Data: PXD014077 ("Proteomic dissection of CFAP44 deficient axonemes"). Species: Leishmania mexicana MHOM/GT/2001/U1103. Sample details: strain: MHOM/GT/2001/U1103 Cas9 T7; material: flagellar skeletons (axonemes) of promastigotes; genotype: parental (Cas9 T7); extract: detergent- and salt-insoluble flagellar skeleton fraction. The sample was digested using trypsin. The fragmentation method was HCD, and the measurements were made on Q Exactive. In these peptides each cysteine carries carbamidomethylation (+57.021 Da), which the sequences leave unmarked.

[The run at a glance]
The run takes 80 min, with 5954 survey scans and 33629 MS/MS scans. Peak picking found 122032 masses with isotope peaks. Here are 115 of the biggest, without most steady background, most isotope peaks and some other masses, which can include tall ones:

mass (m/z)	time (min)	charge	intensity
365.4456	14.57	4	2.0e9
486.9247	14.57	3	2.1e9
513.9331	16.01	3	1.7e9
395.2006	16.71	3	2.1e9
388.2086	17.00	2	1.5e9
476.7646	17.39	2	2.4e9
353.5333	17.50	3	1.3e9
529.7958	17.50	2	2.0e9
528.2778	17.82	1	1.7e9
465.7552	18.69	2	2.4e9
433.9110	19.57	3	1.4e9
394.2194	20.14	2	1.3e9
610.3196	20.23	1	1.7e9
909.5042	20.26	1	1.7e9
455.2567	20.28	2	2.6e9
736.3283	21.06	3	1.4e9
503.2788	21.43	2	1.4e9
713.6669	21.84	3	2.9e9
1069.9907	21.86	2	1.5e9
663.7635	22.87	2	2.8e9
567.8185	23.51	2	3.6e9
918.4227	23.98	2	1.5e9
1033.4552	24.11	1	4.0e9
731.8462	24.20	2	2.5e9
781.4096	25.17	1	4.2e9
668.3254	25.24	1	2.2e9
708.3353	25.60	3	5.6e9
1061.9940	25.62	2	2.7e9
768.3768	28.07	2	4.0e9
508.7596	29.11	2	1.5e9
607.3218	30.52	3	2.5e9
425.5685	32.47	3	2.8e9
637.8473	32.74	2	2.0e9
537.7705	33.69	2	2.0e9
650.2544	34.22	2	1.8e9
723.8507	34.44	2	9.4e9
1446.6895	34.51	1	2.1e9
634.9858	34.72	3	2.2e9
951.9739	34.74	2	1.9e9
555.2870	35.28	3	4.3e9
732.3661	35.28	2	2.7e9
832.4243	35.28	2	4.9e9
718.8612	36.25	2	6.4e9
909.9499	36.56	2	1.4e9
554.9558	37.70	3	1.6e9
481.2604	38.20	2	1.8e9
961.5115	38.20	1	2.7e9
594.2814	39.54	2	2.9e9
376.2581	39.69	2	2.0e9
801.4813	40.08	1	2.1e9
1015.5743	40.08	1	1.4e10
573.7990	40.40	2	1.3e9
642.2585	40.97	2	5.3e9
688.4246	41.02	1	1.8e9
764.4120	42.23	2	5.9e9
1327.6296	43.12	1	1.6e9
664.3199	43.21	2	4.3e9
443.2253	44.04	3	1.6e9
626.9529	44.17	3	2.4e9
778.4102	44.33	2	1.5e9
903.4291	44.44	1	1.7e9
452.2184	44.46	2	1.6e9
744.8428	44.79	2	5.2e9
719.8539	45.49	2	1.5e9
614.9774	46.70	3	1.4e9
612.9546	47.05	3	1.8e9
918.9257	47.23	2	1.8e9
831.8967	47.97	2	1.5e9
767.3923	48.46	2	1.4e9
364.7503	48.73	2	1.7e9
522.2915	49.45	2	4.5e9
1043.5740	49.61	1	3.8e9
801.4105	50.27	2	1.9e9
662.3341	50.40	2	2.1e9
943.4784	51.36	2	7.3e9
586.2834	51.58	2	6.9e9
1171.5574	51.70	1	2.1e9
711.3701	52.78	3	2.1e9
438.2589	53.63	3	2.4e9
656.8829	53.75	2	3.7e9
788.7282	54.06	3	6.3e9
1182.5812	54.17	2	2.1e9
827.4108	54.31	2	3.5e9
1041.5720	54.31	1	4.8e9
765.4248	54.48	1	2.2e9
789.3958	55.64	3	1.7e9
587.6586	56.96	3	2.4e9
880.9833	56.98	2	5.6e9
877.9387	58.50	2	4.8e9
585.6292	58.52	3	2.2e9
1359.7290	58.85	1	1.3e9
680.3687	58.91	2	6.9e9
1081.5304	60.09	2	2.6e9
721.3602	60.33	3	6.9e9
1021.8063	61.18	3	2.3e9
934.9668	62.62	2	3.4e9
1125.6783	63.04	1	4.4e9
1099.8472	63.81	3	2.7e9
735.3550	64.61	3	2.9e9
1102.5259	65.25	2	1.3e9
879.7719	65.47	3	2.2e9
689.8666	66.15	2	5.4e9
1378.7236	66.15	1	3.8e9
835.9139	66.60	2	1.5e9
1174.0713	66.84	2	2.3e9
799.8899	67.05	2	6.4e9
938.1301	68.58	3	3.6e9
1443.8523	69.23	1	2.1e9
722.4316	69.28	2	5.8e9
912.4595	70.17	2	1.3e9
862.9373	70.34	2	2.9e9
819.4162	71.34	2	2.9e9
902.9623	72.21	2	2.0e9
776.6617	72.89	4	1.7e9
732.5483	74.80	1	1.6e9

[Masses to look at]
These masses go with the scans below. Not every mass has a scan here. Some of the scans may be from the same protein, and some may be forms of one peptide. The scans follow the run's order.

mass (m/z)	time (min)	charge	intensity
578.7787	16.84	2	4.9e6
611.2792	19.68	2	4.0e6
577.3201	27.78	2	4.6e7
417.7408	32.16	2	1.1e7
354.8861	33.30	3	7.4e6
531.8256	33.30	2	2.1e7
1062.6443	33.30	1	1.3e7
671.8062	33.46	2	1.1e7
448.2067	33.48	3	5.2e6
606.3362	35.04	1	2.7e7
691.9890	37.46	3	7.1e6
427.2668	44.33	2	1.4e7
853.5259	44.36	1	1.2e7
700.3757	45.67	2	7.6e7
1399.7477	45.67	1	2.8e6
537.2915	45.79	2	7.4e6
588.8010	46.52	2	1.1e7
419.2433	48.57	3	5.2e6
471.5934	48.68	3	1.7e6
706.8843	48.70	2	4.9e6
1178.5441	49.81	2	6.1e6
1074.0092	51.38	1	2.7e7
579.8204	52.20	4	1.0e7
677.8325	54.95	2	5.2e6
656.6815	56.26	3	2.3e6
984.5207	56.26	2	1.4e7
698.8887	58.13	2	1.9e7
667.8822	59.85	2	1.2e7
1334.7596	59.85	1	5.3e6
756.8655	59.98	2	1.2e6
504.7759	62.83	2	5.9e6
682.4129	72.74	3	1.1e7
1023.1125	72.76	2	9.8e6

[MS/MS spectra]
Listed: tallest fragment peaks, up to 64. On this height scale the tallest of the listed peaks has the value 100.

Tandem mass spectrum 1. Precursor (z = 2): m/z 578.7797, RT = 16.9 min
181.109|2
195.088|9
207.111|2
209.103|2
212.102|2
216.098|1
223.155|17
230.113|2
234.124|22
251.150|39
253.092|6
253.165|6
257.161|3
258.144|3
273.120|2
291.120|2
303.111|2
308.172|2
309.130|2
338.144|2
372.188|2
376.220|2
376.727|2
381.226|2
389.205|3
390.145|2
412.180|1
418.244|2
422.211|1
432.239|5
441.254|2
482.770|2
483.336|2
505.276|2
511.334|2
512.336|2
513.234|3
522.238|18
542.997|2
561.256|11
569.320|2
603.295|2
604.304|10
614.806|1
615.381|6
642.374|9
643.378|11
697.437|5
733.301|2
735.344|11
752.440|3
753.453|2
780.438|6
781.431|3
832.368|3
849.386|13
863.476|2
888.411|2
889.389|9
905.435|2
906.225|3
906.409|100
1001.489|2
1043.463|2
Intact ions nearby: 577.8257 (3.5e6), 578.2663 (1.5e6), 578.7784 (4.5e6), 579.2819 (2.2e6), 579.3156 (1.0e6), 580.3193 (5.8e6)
Labelled peaks: 604.304 y5 | 735.344 y6 +M | 849.386 y7 +N | 906.409 y8 +G | 1043.463 y9 +H | 522.238 y9++ | 251.150 b2 +LH | 308.172 b3 +G | 422.211 b4 +N | 273.120 y2-NH3 | 372.188 y3-NH3 | 832.368 y7-NH3 | 889.389 y8-NH3 | 513.234 y9-H2O++ | 223.155 a2 | 195.088 int HG | 216.098 int SQ | 303.111 int GNM | 309.130 int HGN | 390.145 int GNMS
Ranking:
* LHGNMSQVDR (99%)

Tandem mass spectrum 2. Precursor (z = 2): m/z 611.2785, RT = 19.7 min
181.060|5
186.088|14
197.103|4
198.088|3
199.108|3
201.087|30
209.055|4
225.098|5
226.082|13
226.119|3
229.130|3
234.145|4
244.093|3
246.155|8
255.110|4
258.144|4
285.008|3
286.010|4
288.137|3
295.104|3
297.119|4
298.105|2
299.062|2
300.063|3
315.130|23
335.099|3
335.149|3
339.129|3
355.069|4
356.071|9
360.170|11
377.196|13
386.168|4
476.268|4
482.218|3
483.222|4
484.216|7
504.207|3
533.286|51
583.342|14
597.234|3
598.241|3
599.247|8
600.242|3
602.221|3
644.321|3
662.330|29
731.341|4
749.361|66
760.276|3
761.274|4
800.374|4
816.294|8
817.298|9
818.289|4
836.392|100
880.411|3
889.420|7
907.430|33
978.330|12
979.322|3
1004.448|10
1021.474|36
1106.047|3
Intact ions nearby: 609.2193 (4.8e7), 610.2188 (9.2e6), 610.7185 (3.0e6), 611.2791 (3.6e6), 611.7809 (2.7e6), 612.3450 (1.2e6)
Labelled peaks: 246.155 y2 +AR | 377.196 y3 +M | 476.268 y4 +V | 533.286 y5 +G | 662.330 y6 +E | 749.361 y7 +S | 836.392 y8 +S | 907.430 y9 +A | 1021.474 y10 +N | 201.087 b2 +AE | 315.130 b3 +N | 386.168 b4 +A | 229.130 y2-NH3 | 360.170 y3-NH3 | 644.321 y6-H2O | 889.420 y9-H2O | 1004.448 y10-NH3 | 297.119 b3-H2O | 298.105 b3-NH3 | 186.088 int NA | 226.082 int EN-H2O | 244.093 int EN | 288.137 int GVM
Ranking:
* AENASSEGVMAR (99%)

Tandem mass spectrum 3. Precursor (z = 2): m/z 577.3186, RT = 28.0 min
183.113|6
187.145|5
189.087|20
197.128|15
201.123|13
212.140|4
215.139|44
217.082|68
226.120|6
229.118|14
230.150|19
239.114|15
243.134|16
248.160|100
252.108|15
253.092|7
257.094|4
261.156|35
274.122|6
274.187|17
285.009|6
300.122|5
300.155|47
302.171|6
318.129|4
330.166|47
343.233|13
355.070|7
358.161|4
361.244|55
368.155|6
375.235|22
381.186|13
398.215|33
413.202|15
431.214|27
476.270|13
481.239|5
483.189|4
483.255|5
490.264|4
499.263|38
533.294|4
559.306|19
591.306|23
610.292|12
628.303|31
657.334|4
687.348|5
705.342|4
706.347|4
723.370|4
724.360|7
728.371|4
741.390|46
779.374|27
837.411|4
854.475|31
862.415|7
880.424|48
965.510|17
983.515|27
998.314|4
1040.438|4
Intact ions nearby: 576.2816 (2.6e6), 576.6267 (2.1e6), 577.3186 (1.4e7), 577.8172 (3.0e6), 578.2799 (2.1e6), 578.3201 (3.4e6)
Labelled peaks: 261.156 y2 +NK | 398.215 y3 +H | 499.263 y4 +T | 628.303 y5 +E | 741.390 y6 +L | 854.475 y7 +L | 983.515 y8 +E | 300.155 b3 +AVE | 381.186 y3-NH3 | 610.292 y5-H2O | 724.360 y6-NH3 | 965.510 y8-H2O | 483.255 y8-H2O++ | 368.155 int ETH | 481.239 int LETH
Ranking:
* AVELLETHNK (90%)
Probable co-eluting peptide: LCTGMTDTVR (2+, m/z 577.27): 274.122 b2 | 274.187 y2 | 375.235 y3 | 490.264 y4 | 591.306 y5 | 779.374 y7 | 880.424 y8

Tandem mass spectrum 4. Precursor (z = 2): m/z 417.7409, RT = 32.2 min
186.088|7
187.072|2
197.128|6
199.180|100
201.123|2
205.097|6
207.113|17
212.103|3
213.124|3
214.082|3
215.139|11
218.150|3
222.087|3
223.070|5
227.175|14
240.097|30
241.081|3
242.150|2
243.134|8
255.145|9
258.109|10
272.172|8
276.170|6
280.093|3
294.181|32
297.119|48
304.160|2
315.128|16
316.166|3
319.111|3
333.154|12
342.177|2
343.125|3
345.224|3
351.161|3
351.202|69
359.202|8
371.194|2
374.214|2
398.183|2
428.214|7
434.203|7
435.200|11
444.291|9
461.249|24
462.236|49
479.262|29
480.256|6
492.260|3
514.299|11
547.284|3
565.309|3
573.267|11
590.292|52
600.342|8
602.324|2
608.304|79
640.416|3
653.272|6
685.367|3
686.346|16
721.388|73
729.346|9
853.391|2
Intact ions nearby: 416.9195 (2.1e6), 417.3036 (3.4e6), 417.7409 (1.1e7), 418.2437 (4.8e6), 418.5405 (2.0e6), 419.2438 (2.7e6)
Labelled peaks: 294.181 y2 +FK | 351.202 y3 +G | 479.262 y4 +Q | 608.304 y5 +E | 721.388 y6 +L | 227.175 b2 +LL | 276.170 y2-H2O | 461.249 y4-H2O | 462.236 y4-NH3 | 590.292 y5-H2O | 199.180 a2 | 186.088 int QG | 205.097 int GF | 215.139 int LE-CO | 240.097 int EQ-H2O | 243.134 int LE | 258.109 int EQ | 297.119 int EQG-H2O | 315.128 int EQG | 333.154 int QGF | 371.194 int LEQ | 428.214 int LEQG
Ranking:
* LLEQGFK (99%)

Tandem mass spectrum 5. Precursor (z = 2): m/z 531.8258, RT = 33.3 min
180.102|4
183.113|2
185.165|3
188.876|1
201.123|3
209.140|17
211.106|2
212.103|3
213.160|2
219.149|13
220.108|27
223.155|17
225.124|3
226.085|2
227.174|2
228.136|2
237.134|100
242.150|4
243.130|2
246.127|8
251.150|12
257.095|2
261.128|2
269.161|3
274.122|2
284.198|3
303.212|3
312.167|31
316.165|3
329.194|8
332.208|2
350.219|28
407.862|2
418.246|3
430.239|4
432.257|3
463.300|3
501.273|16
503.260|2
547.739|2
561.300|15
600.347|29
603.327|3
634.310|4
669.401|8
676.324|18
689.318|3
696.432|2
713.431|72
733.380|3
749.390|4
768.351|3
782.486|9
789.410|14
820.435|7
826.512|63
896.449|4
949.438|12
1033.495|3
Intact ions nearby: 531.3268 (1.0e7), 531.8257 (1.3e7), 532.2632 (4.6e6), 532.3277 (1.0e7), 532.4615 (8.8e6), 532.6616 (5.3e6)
Labelled peaks: 329.194 y3 +PGR | 430.239 y4 +T | 501.273 y5 +A | 600.347 y6 +V | 713.431 y7 +L | 826.512 y8 +I | 237.134 b2 +VH | 350.219 b3 +I | 463.300 b4 +L | 312.167 y3-NH3 | 332.208 b3-H2O | 209.140 a2 | 185.165 int LV-CO | 213.160 int LV | 223.155 int HI-CO | 227.174 int IL | 251.150 int HI | 284.198 int LVA
Ranking:
* VHILVATPGR (99%)
Probable co-eluting peptide: ICIDESVAR (2+, m/z 531.77): 274.122 b2 | 432.257 y4 | 561.300 y5 | 676.324 y6 | 789.410 y7 | 949.438 y8

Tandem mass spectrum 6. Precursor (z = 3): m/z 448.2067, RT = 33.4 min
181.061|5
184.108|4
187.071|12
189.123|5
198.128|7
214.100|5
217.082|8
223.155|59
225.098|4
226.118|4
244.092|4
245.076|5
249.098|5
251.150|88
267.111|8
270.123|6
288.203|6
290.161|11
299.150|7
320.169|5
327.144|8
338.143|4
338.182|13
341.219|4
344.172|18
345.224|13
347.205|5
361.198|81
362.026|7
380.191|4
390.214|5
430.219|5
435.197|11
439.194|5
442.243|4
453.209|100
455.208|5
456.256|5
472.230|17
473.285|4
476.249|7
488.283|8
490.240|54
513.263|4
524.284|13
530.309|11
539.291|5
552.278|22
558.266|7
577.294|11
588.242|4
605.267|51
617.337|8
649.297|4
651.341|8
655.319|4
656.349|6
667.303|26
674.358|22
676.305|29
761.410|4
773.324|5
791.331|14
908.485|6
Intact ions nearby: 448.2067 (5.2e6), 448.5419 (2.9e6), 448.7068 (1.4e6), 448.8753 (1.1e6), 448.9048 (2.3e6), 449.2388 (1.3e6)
Labelled peaks: 361.198 y2 +WR | 490.240 y3 +E | 605.267 y4 +D | 676.305 y5 +A | 791.331 y6 +D | 251.150 b2 +HL | 338.182 b3 +S | 453.209 b4 +D | 552.278 b5 +V | 667.303 b6 +D | 344.172 y2-NH3 | 472.230 y3-H2O | 588.242 y4-NH3 | 773.324 y6-H2O | 320.169 b3-H2O | 435.197 b4-H2O | 649.297 b6-H2O | 223.155 a2 | 524.284 a5 | 187.071 int DA | 217.082 int DE-CO | 245.076 int DE
Ranking:
* HLSDVDADEWR (99%)

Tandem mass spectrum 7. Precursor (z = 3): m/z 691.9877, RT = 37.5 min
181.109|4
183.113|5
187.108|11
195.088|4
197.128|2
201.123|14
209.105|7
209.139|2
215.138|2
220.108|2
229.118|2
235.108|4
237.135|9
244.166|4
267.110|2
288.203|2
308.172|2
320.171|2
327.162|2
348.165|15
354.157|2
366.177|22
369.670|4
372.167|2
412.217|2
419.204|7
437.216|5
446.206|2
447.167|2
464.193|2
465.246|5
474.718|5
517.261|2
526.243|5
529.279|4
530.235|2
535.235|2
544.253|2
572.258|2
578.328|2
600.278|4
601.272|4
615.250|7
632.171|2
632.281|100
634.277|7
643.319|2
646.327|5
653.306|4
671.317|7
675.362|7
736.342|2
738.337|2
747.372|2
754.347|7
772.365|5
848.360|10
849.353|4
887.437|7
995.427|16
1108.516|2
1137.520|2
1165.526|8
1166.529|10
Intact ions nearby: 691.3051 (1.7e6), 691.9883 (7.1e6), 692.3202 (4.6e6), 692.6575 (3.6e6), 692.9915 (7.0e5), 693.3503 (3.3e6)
Labelled peaks: 464.193 y3 +CER | 535.235 y4 +A | 632.281 y5 +P | 848.360 y7 +TD | 995.427 y8 +F | 1108.516 y9 +I | 1165.526 y10 +G | 229.118 b2 +EV | 366.177 b3 +H | 437.216 b4 +A | 600.278 b5 +Y | 671.317 b6 +A | 772.365 b7 +T | 447.167 y3-NH3 | 615.250 y5-NH3 | 348.165 b3-H2O | 419.204 b4-H2O | 653.306 b6-H2O | 754.347 b7-H2O | 446.206 b8-H2O++ | 474.718 b9-H2O++ | 201.123 a2 | 643.319 a6 | 181.109 int HA-CO | 195.088 int HG | 209.105 int HA | 209.139 int VH-CO | 235.108 int AY | 237.135 int VH | 308.172 int VHA | 372.167 int HAY | 1166.529 y10 isotope
Ranking:
* EVHAYATHGIFTDPACER (99%)

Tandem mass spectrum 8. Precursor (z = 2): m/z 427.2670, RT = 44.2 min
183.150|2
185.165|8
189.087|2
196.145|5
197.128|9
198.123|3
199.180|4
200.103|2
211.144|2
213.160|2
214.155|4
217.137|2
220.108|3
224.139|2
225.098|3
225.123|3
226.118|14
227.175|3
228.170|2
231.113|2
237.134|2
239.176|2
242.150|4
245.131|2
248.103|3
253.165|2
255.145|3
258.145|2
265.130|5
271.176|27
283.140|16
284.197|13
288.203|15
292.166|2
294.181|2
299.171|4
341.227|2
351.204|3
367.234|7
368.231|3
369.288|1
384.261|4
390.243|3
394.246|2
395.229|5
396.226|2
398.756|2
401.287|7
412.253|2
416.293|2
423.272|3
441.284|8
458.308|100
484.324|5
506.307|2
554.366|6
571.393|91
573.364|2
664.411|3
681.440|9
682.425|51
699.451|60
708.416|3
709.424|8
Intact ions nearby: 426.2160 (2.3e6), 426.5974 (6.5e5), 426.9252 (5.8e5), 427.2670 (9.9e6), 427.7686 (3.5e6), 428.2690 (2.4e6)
Labelled peaks: 288.203 y2 +LR | 401.287 y3 +L | 458.308 y4 +G | 571.393 y5 +L | 699.451 y6 +Q | 398.756 y7++ +P | 283.140 b3 +GPQ | 396.226 b4 +L | 271.176 y2-NH3 | 384.261 y3-NH3 | 441.284 y4-NH3 | 554.366 y5-NH3 | 682.425 y6-NH3 | 390.243 y7-NH3++ | 265.130 b3-H2O | 255.145 a3 | 368.231 a4 | 198.123 int PQ-CO | 199.180 int LL-CO | 214.155 int QL-CO | 226.118 int PQ | 227.175 int LL | 242.150 int QL | 284.197 int LGL | 299.171 int QLG | 412.253 int QLGL
Ranking:
* GPQLGLLR (99%)

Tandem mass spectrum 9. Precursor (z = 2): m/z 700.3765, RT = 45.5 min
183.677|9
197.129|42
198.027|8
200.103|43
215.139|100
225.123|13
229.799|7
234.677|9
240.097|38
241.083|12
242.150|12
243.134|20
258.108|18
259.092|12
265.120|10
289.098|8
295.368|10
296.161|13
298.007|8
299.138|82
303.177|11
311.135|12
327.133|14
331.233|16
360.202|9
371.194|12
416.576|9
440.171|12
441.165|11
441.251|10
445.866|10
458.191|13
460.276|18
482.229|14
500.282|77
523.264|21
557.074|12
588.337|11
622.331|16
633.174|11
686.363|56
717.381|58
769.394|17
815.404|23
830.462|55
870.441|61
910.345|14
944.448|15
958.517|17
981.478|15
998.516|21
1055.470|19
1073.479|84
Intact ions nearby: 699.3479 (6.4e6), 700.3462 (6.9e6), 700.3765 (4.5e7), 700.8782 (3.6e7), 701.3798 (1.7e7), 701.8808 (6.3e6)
Labelled peaks: 331.233 y3 +AIK | 460.276 y4 +E | 588.337 y5 +Q | 717.381 y6 +E | 830.462 y7 +I | 958.517 y8 +Q | 243.134 b2 +EL | 225.123 b2-H2O | 296.161 b3-H2O | 215.139 a2 | 371.194 int QIE | 458.191 int EQEA
Ranking:
* ELAQQIEQEAIK (99%)

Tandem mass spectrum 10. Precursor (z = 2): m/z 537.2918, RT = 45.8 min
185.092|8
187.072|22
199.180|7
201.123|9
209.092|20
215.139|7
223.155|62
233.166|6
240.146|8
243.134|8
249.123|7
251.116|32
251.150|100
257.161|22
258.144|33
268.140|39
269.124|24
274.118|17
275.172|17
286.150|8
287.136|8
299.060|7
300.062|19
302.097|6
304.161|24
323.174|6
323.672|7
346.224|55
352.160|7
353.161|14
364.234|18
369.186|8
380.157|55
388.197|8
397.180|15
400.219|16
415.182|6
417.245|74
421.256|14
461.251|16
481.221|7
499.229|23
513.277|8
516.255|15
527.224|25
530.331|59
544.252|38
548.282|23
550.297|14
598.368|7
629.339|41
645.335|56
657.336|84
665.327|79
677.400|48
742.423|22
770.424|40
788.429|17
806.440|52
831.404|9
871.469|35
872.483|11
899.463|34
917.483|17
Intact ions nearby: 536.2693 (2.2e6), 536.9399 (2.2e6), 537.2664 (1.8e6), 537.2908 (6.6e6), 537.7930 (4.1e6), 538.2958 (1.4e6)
Labelled peaks: 304.161 y2 +ER | 417.245 y3 +L | 530.331 y4 +I | 677.400 y5 +F | 806.440 y6 +E | 268.140 b2 +[Gln->pyro-Glu]-QR | 397.180 b3 +E | 544.252 b4 +F | 657.336 b5 +I | 770.424 b6 +L | 899.463 b7 +E | 286.150 y2-H2O | 287.136 y2-NH3 | 400.219 y3-NH3 | 788.429 y6-H2O | 251.116 b2-NH3 | 380.157 b3-NH3 | 527.224 b4-NH3 | 240.146 a2 | 369.186 a3 | 516.255 a4 | 629.339 a5 | 742.423 a6 | 871.469 a7 | 215.139 int LE-CO | 243.134 int LE
Ranking:
* [Gln->pyro-Glu]-QREFILER (99%)
Probable co-eluting peptide: HLLGEDIGEPSWQK (3+, m/z 536.94): 251.150 b2 | 275.172 y2 | 364.234 b3 | 421.256 b4 | 461.251 y3 | 548.282 y4 | 550.297 b5 | 645.335 y5 | 665.327 b6 | 831.404 y7

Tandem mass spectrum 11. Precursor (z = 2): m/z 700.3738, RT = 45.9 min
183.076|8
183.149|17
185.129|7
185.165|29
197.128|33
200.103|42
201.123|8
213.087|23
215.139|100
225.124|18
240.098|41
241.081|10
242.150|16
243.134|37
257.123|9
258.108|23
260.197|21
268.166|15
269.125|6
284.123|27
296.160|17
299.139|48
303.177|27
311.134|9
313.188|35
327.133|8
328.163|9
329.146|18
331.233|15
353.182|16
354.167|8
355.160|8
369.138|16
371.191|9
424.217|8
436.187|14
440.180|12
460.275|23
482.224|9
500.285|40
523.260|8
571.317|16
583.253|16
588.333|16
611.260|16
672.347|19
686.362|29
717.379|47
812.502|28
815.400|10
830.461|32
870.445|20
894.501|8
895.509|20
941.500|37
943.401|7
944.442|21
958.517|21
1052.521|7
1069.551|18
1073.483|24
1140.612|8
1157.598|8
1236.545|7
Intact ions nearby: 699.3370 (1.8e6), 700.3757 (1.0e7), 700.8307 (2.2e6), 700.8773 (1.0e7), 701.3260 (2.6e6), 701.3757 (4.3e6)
The same precursor as scan 9 and at about the same time. The peaks in common include scan 9's b2, y3, y4, y5, y6, y7 and y8.
Labelled peaks: 260.197 y2 +IK | 331.233 y3 +A | 460.275 y4 +E | 588.333 y5 +Q | 717.379 y6 +E | 830.461 y7 +I | 958.517 y8 +Q | 243.134 b2 +EL | 941.500 y8-NH3 | 1069.551 y9-NH3 | 225.124 b2-H2O | 296.160 b3-H2O | 424.217 b4-H2O | 215.139 a2 | 311.134 int QEA-H2O | 313.188 int LAQ | 328.163 int AQQ | 329.146 int QEA | 353.182 int QIE-H2O | 371.191 int QIE
Ranking:
* ELAQQIEQEAIK (99%)

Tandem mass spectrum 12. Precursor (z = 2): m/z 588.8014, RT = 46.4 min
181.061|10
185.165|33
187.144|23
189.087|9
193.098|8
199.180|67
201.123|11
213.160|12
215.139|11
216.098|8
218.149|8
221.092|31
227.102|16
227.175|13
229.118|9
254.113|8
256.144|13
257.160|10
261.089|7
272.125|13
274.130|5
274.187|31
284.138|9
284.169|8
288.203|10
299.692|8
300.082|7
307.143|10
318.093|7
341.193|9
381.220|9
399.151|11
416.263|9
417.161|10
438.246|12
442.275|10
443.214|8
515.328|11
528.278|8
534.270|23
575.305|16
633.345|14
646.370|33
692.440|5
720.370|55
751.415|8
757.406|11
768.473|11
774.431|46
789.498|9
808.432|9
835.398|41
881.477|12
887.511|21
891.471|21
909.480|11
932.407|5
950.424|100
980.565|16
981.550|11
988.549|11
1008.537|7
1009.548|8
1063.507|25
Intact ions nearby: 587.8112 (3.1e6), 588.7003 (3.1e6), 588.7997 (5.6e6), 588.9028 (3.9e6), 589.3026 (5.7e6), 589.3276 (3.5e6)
Labelled peaks: 274.187 y2 +VR | 534.270 y4 +ME | 720.370 y6 +SV | 835.398 y7 +D | 950.424 y8 +D | 1063.507 y9 +L | 227.175 b2 +LL | 257.160 y2-NH3 | 932.407 y8-H2O | 199.180 a2 | 300.082 int DDS-H2O | 318.093 int DDS | 417.161 int DDSV
Ranking:
* LLDDSVMEVR (99%)

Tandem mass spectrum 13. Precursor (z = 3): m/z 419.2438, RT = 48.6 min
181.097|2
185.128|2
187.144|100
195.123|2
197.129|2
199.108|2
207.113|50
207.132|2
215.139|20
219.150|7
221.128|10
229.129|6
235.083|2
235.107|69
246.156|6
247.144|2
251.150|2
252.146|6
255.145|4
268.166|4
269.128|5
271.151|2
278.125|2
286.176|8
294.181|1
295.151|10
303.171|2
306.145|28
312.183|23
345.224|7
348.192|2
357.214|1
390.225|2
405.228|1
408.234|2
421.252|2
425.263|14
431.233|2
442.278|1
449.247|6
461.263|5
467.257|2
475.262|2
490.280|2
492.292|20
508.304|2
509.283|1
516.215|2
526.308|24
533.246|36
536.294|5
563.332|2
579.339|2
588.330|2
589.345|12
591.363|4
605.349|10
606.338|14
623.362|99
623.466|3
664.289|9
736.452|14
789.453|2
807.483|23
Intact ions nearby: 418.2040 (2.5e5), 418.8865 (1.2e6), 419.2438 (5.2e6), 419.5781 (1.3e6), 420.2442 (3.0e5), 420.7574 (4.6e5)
Labelled peaks: 425.263 y3 +LHR | 526.308 y4 +T | 623.362 y5 +P | 736.452 y6 +L | 807.483 y7 +A | 215.139 b2 +TL | 286.176 b3 +A | 295.151 y2-NH3 | 408.234 y3-NH3 | 508.304 y4-H2O | 509.283 y4-NH3 | 255.145 y4-NH3++ | 605.349 y5-H2O | 606.338 y5-NH3 | 197.129 b2-H2O | 268.166 b3-H2O | 431.233 b4-H2O | 187.144 a2 | 181.097 int PT-H2O | 185.128 int LA | 199.108 int PT | 207.113 int AY-CO | 235.107 int AY | 251.150 int LH | 306.145 int AYA | 348.192 int LAY | 449.247 int PTLH
Ranking:
* TLAYALPTLHR (99%)
Probable co-eluting peptide: RNFDMVFVAR (3+, m/z 418.89): 246.156 y2 | 271.151 b2 | 345.224 y3 | 492.292 y4 | 533.246 b4 | 591.363 y5 | 664.289 b5

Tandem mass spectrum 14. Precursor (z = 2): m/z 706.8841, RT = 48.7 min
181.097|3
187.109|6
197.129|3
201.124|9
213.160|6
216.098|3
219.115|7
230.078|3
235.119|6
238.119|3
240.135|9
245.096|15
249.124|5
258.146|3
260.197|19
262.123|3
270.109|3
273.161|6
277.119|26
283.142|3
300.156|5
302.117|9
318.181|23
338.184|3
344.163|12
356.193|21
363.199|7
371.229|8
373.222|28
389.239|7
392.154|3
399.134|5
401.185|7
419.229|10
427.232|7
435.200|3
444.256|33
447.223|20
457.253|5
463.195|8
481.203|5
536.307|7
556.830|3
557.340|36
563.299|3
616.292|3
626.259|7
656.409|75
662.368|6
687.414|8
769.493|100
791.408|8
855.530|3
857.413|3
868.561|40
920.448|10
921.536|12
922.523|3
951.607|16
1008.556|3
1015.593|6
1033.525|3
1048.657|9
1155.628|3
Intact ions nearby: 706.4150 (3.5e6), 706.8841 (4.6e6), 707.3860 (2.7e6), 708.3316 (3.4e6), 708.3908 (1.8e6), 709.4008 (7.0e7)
Labelled peaks: 373.222 y3 +PTR | 444.256 y4 +A | 557.340 y5 +L | 656.409 y6 +V | 769.493 y7 +I | 868.561 y8 +V | 1015.593 y9 +M[Oxidation] | 556.830 y10++ +P | 356.193 y3-NH3 | 427.232 y4-NH3 | 1048.657 y10-CH4SO | 481.203 b6-CH4SO | 626.259 b7-H2O | 216.098 a3 | 213.160 int VI | 230.078 int GDG | 245.096 int PM[Oxidation] | 270.109 int DGP | 302.117 int GPM[Oxidation] | 344.163 int PM[Oxidation]V | 401.185 int GPM[Oxidation]V
Ranking:
* AGDGPM[Oxidation]VIVLAPTR (99%)

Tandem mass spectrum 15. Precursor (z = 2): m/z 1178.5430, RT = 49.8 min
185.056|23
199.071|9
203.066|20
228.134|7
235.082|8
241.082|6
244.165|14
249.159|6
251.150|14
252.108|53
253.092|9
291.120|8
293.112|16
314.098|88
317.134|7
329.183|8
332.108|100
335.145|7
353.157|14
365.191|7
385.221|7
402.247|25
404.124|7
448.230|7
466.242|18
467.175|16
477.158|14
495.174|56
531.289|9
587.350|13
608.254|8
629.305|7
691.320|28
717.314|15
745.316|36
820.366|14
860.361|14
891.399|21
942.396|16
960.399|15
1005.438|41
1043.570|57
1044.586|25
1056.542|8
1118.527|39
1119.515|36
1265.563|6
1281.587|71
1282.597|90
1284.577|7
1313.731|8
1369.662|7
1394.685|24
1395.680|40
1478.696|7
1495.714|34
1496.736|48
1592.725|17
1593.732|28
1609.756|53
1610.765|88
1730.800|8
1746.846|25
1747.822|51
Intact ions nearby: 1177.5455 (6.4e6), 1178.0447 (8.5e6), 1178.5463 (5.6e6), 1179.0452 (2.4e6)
Labelled peaks: no assignments
Ranking: no peptide assigned

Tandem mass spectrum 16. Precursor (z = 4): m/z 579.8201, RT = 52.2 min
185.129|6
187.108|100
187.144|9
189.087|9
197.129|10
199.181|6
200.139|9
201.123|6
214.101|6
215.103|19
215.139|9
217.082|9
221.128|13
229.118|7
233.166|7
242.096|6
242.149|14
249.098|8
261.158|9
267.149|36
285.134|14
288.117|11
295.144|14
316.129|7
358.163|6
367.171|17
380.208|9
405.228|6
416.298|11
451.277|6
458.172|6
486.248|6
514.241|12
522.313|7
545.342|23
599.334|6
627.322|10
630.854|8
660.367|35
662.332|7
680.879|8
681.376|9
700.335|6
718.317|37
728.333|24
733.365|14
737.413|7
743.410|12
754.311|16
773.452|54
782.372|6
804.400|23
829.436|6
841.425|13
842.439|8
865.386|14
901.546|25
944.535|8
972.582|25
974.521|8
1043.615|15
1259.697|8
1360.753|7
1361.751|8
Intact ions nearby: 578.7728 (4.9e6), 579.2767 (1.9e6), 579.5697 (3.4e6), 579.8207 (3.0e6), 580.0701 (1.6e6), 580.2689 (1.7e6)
Labelled peaks: 416.298 y3 +LKR | 545.342 y4 +E | 660.367 y5 +D | 773.452 y6 +L | 901.546 y7 +K | 451.277 y7++ | 972.582 y8 +A | 1043.615 y9 +A | 522.313 y9++ | 1259.697 y11 +SE | 1360.753 y12 +T | 680.879 y12++ | 737.413 y13++ +L | 215.103 b2 +DV | 728.333 b6 | 841.425 b7 +I | 200.139 y3-NH3++ | 187.108 a2 | 187.144 int LT-CO | 189.087 int TS | 197.129 int LT-H2O | 201.123 int VT | 215.139 int LT | 217.082 int SE | 229.118 int LD | 233.166 int FI-CO | 261.158 int FI | 285.134 int HF | 288.117 int SEA | 358.163 int LDE | 367.171 int TQH | 514.241 int TQHF | 681.376 y12++ isotope | 1361.751 y12 isotope
Ranking:
* DVTQHFILTSEAAKLDELKR as its M+2 isotope (99%)

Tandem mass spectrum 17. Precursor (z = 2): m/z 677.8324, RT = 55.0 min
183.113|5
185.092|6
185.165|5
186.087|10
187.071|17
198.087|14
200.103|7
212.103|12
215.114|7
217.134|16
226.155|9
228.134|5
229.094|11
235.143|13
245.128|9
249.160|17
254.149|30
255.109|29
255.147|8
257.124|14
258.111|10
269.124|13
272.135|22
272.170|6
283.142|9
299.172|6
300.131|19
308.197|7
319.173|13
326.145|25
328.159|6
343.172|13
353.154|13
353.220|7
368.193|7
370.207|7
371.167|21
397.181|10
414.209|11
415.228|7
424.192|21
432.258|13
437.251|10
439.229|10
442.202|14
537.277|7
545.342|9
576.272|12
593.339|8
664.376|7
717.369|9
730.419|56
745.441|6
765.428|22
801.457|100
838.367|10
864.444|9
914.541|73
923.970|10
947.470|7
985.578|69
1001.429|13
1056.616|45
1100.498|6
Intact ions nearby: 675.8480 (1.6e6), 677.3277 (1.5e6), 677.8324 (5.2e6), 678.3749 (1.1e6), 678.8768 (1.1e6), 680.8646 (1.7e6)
Labelled peaks: 272.170 y2 +PR | 717.369 y6 | 864.444 y7 +F | 255.147 y2-NH3 | 947.470 y8-CH4SO | 212.103 b2-H2O
Ranking:
* QTLM[Oxidation]FSATWPR as its M+1 isotope (40%)

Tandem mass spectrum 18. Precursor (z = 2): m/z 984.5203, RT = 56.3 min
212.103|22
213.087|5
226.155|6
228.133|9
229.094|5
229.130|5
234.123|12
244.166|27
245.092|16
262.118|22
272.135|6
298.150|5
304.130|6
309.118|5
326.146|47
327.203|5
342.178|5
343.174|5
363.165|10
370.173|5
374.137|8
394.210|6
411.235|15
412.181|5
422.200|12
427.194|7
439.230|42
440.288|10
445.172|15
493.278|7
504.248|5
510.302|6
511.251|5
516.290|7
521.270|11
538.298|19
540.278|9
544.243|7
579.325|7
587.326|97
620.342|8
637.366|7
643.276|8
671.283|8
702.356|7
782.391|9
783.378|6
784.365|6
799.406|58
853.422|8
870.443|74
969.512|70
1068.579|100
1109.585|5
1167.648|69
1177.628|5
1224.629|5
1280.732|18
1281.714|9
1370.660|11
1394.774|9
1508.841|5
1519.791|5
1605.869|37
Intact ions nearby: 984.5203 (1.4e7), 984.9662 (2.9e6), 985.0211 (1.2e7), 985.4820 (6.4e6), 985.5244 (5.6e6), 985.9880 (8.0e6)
Labelled peaks: 516.290 y5 | 587.326 y6 +A | 702.356 y7 +D | 799.406 y8 +P | 870.443 y9 +A | 969.512 y10 +V | 1068.579 y11 +V | 1167.648 y12 +V | 1280.732 y13 +L | 1394.774 y14 +N | 1605.869 y16 +PN | 262.118 b2 +NF | 363.165 b3 +T | 272.135 y2-NH3 | 853.422 y9-NH3 | 245.092 b2-NH3 | 671.283 b6-NH3 | 783.378 b7-H2O | 784.365 b7-NH3 | 234.123 a2 | 212.103 int PN | 213.087 int PD | 228.133 int NL | 229.094 int NN | 326.146 int PNN | 327.203 int NLV | 342.178 int NNL | 412.181 int PDAGA | 427.194 int TPNN | 439.230 int PNNL | 511.251 int PDAGAV | 538.298 int PNNLV | 637.366 int PNNLVV
Ranking:
* NFTPNNLVVVAPDAGAVNR (99%)

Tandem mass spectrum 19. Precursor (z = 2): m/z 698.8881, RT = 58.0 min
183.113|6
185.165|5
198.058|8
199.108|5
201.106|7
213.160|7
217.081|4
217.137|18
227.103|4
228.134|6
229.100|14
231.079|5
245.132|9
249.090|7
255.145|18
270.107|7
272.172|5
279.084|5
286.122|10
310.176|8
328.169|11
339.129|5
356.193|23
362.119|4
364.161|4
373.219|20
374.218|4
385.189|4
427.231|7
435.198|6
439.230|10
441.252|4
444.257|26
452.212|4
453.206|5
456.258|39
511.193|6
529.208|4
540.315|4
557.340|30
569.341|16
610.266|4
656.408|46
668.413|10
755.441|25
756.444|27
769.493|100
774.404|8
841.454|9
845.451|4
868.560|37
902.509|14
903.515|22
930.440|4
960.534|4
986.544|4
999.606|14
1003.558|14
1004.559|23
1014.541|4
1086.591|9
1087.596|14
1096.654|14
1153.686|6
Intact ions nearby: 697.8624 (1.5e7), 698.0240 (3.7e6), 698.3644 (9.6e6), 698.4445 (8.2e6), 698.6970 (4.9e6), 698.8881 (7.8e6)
Compared with scan 14, the neutral mass is about 15.99 Da lighter. The peaks in common include that scan's y3, y4, y5, y6, y7 and y8. Moved by the same mass: scan 14's y9 to 999.606.
Labelled peaks: 373.219 y3 +PTR | 444.257 y4 +A | 557.340 y5 +L | 656.408 y6 +V | 769.493 y7 +I | 868.560 y8 +V | 999.606 y9 +M | 1096.654 y10 +P | 1153.686 y11 +G | 529.208 b6 | 356.193 y3-NH3 | 427.231 y4-NH3 | 540.315 y5-NH3 | 511.193 b6-H2O | 610.266 b7-H2O | 185.165 int VI-CO | 199.108 int PT | 201.106 int PM-CO | 213.160 int VI | 229.100 int PM | 270.107 int DGP | 286.122 int GPM | 328.169 int PMV | 385.189 int GPMV | 441.252 int PMVI
Ranking:
* AGDGPMVIVLAPTR (98%)
Probable co-eluting peptide: IMM[Oxidation]TFSVIPSPR (2+, m/z 697.86): 245.132 b2 | 272.172 y2 | 456.258 y4 | 569.341 y5 | 668.413 y6 | 755.441 y7 | 902.509 y8 | 1003.558 y9

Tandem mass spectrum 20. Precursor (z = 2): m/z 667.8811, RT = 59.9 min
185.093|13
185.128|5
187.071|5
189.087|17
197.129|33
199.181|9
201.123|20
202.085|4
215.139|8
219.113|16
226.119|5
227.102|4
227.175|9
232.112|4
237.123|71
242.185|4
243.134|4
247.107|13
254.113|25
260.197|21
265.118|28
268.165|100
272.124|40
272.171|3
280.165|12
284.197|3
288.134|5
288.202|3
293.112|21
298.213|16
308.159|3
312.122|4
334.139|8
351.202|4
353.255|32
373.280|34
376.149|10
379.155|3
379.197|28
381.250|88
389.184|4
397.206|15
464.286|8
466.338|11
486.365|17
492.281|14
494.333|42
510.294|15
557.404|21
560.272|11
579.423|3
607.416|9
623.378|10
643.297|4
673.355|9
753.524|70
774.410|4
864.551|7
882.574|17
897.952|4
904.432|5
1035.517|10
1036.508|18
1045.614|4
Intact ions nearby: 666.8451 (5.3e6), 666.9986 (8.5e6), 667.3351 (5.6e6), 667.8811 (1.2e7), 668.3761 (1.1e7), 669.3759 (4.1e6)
Labelled peaks: 260.197 y2 +LK | 373.280 y3 +I | 486.365 y4 +I | 557.404 y5 +A | 753.524 y7 +PV | 882.574 y8 +E | 189.087 b2 +TS | 242.185 y2-H2O | 864.551 y8-H2O | 272.124 b3-H2O | 268.165 int PVA | 284.197 int VAI | 298.213 int AII | 381.250 int PVAI | 397.206 int EPVA | 494.333 int PVAII | 607.416 int PVAIIL
Ranking:
* TSTYEPVAIILK (99%)

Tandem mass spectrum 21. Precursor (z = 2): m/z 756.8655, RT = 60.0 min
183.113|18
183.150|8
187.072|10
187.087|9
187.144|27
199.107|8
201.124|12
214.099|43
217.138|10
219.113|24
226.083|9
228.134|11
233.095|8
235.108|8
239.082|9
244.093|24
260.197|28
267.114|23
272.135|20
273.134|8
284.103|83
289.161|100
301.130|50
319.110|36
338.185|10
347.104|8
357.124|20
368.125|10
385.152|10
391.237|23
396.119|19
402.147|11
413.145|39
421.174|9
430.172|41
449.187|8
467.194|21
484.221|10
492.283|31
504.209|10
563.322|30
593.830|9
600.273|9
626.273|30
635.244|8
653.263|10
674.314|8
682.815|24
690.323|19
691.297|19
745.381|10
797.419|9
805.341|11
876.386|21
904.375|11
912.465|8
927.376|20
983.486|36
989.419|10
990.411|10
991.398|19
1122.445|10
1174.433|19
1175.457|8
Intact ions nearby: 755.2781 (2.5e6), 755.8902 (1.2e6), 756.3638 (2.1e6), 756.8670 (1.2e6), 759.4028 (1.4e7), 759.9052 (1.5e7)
Labelled peaks: 260.197 y2 +LK | 391.237 y3 +M | 492.283 y4 +T | 563.322 y5 +A | 797.419 y7 +AY | 983.486 y9 +AD | 301.130 b2 +WN | 430.172 b3 +E | 600.273 b5 +VA | 284.103 b2-NH3 | 413.145 b3-NH3 | 273.134 a2 | 421.174 int ADAY | 467.194 int YATM
Ranking:
* WNEVADAYATMLK as its M+1 isotope (99%)

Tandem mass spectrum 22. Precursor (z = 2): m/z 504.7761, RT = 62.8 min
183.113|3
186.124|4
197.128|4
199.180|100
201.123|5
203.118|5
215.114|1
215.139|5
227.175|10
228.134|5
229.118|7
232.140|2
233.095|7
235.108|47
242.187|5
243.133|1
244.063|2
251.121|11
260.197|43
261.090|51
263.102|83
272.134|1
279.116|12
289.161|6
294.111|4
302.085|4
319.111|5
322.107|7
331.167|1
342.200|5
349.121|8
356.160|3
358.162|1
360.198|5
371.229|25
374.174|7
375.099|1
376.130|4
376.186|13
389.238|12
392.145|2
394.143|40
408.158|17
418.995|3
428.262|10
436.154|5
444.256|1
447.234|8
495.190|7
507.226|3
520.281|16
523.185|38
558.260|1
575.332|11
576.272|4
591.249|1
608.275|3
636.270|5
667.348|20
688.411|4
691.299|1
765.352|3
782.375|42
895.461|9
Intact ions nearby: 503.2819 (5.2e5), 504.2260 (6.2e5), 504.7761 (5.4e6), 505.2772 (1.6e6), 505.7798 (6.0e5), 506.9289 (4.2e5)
Labelled peaks: 260.197 y2 +IK | 389.238 y3 +E | 520.281 y4 +M | 667.348 y5 +F | 782.375 y6 +D | 895.461 y7 +I | 227.175 b2 +LI | 342.200 b3 +D | 242.187 y2-H2O | 371.229 y3-H2O | 765.352 y6-NH3 | 199.180 a2 | 374.174 int MEI | 376.186 int IDF | 394.143 int DFM | 408.158 int FME | 507.226 int IDFM | 523.185 int DFME
Ranking:
* LIDFMEIK (99%)

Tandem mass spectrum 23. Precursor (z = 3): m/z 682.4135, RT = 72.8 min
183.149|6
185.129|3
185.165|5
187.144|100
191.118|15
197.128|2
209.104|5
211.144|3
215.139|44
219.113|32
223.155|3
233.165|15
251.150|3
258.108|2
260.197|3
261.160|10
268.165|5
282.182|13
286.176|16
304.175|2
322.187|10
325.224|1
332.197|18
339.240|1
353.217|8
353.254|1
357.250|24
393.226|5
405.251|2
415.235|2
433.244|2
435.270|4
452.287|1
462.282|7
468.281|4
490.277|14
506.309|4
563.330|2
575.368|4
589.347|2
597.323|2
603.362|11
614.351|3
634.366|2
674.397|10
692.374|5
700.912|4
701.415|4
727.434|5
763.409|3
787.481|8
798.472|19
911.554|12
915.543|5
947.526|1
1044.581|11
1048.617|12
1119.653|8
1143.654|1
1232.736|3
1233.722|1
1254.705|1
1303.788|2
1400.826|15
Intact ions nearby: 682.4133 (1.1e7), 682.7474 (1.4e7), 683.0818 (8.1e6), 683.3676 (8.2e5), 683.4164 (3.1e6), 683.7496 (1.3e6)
Labelled peaks: 260.197 y2 +LK | 357.250 y3 +P | 614.351 y5 +QE | 727.434 y6 +L | 798.472 y7 +A | 911.554 y8 +I | 1048.617 y9 +H | 1119.653 y10 +A | 1232.736 y11 +L | 1400.826 y13 +PA | 700.912 y13++ | 215.139 b2 +TL | 286.176 b3 +A | 433.244 b4 +F | 339.240 y3-H2O | 468.281 y4-H2O | 597.323 y5-NH3 | 197.128 b2-H2O | 268.165 b3-H2O | 415.235 b4-H2O | 187.144 a2 | 405.251 a4 | 183.149 int PL-CO | 185.129 int LA | 191.118 int AF-CO | 209.104 int AH | 211.144 int PL | 219.113 int AF | 223.155 int HI-CO | 233.165 int FI-CO | 251.150 int HI | 258.108 int QE | 261.160 int FI | 282.182 int PAL | 322.187 int LAH | 332.197 int LAF | 353.217 int PALA | 393.226 int ALAH | 435.270 int LAHI | 490.277 int PALAH | 603.362 int PALAHI | 701.415 y13++ isotope
Ranking:
* TLAFIVPALAHIALQEPLK (99%)

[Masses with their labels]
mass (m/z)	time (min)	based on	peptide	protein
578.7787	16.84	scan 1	LHGNMSQVDR	ATP-dependent RNA helicase (E9AYQ7)
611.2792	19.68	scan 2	AENASSEGVMAR	Uncharacterized protein (E9B2P7)
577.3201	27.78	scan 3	AVELLETHNK	Uncharacterized protein (E9B2P7)
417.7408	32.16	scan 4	LLEQGFK	RNA helicase (E9ASZ0)
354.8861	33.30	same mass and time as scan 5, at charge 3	VHILVATPGR	RNA helicase (E9ASZ0)
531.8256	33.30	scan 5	VHILVATPGR	RNA helicase (E9ASZ0)
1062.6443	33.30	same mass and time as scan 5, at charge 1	VHILVATPGR	RNA helicase (E9ASZ0)
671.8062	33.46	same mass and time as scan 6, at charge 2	HLSDVDADEWR	RNA helicase (E9ASZ0)
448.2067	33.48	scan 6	HLSDVDADEWR	RNA helicase (E9ASZ0)
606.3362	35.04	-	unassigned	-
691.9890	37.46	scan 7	EVHAYATHGIFTDPACER	ribose-phosphate diphosphokinase (E9ATX4)
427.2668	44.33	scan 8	GPQLGLLR	RNA helicase (E9ASZ0)
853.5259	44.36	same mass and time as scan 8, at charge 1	GPQLGLLR	RNA helicase (E9ASZ0)
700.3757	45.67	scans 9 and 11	ELAQQIEQEAIK	RNA helicase (E9ASZ0)
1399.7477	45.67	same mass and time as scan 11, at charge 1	ELAQQIEQEAIK	RNA helicase (E9ASZ0)
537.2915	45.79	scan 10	[Gln->pyro-Glu]-QREFILER	RNA helicase (E9ASZ0)
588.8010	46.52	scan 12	LLDDSVMEVR	Phosphatase 2A Regulatory Subunit A helical domain-containing protein (E9ARK4)
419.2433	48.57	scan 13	TLAYALPTLHR	ATP-dependent RNA helicase (E9AYQ7)
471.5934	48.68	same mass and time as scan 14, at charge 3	AGDGPM[Oxidation]VIVLAPTR	RNA helicase (E9ASZ0)
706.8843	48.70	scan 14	AGDGPM[Oxidation]VIVLAPTR	RNA helicase (E9ASZ0)
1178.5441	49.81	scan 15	unassigned	-
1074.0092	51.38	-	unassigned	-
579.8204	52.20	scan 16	DVTQHFILTSEAAKLDELKR as its M+2 isotope	RNA helicase (E9ASZ0)
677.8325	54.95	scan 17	QTLM[Oxidation]FSATWPR as its M+1 isotope (only a guess)	RNA helicase (E9ASZ0), if the peptide is right
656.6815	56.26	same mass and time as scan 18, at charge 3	NFTPNNLVVVAPDAGAVNR	ribose-phosphate diphosphokinase (E9ATX4)
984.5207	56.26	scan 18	NFTPNNLVVVAPDAGAVNR	ribose-phosphate diphosphokinase (E9ATX4)
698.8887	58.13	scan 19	AGDGPMVIVLAPTR	RNA helicase (E9ASZ0)
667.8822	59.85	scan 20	TSTYEPVAIILK	Phosphatase 2A Regulatory Subunit A helical domain-containing protein (E9ARK4)
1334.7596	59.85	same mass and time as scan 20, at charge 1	TSTYEPVAIILK	Phosphatase 2A Regulatory Subunit A helical domain-containing protein (E9ARK4)
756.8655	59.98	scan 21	WNEVADAYATMLK as its M+1 isotope	Phosphatase 2A Regulatory Subunit A helical domain-containing protein (E9ARK4)
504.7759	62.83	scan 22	LIDFMEIK	RNA helicase (E9ASZ0)
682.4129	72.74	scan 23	TLAFIVPALAHIALQEPLK	RNA helicase (E9ASZ0)
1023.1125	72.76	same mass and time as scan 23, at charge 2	TLAFIVPALAHIALQEPLK	RNA helicase (E9ASZ0)

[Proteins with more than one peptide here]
- Scans 1 and 13: 2 peptides of ATP-dependent RNA helicase (LMXM_27_0050, E9AYQ7). These scans cover residues 183-193 and 493-502 of its 788 residues.
- Scans 2 and 3: 2 peptides of Uncharacterized protein (LMXM_31_1220, E9B2P7). These scans cover residues 176-185 and 658-669 of its 797 residues.
- Scans 4, 5, 6, 8, 9, 10, 11, 14, 16, 19, 22 and 23: 10 peptides of RNA helicase (LMXM_36_2130, E9ASZ0). These scans cover residues 76-86, 120-126, 156-200, 218-225, 228-245, 322-341 and 386-393 of its 571 residues. Scan 17 may belong here too.
- Scans 7 and 18: 2 peptides of ribose-phosphate diphosphokinase (LMXM_36_5390, E9ATX4). These scans cover residues 172-190 and 257-274 of its 358 residues.
- Scans 12, 20 and 21: 3 peptides of Phosphatase 2A Regulatory Subunit A helical domain-containing protein (LMXM_18_0700, E9ARK4). These scans cover residues 349-361 and 476-497 of its 711 residues.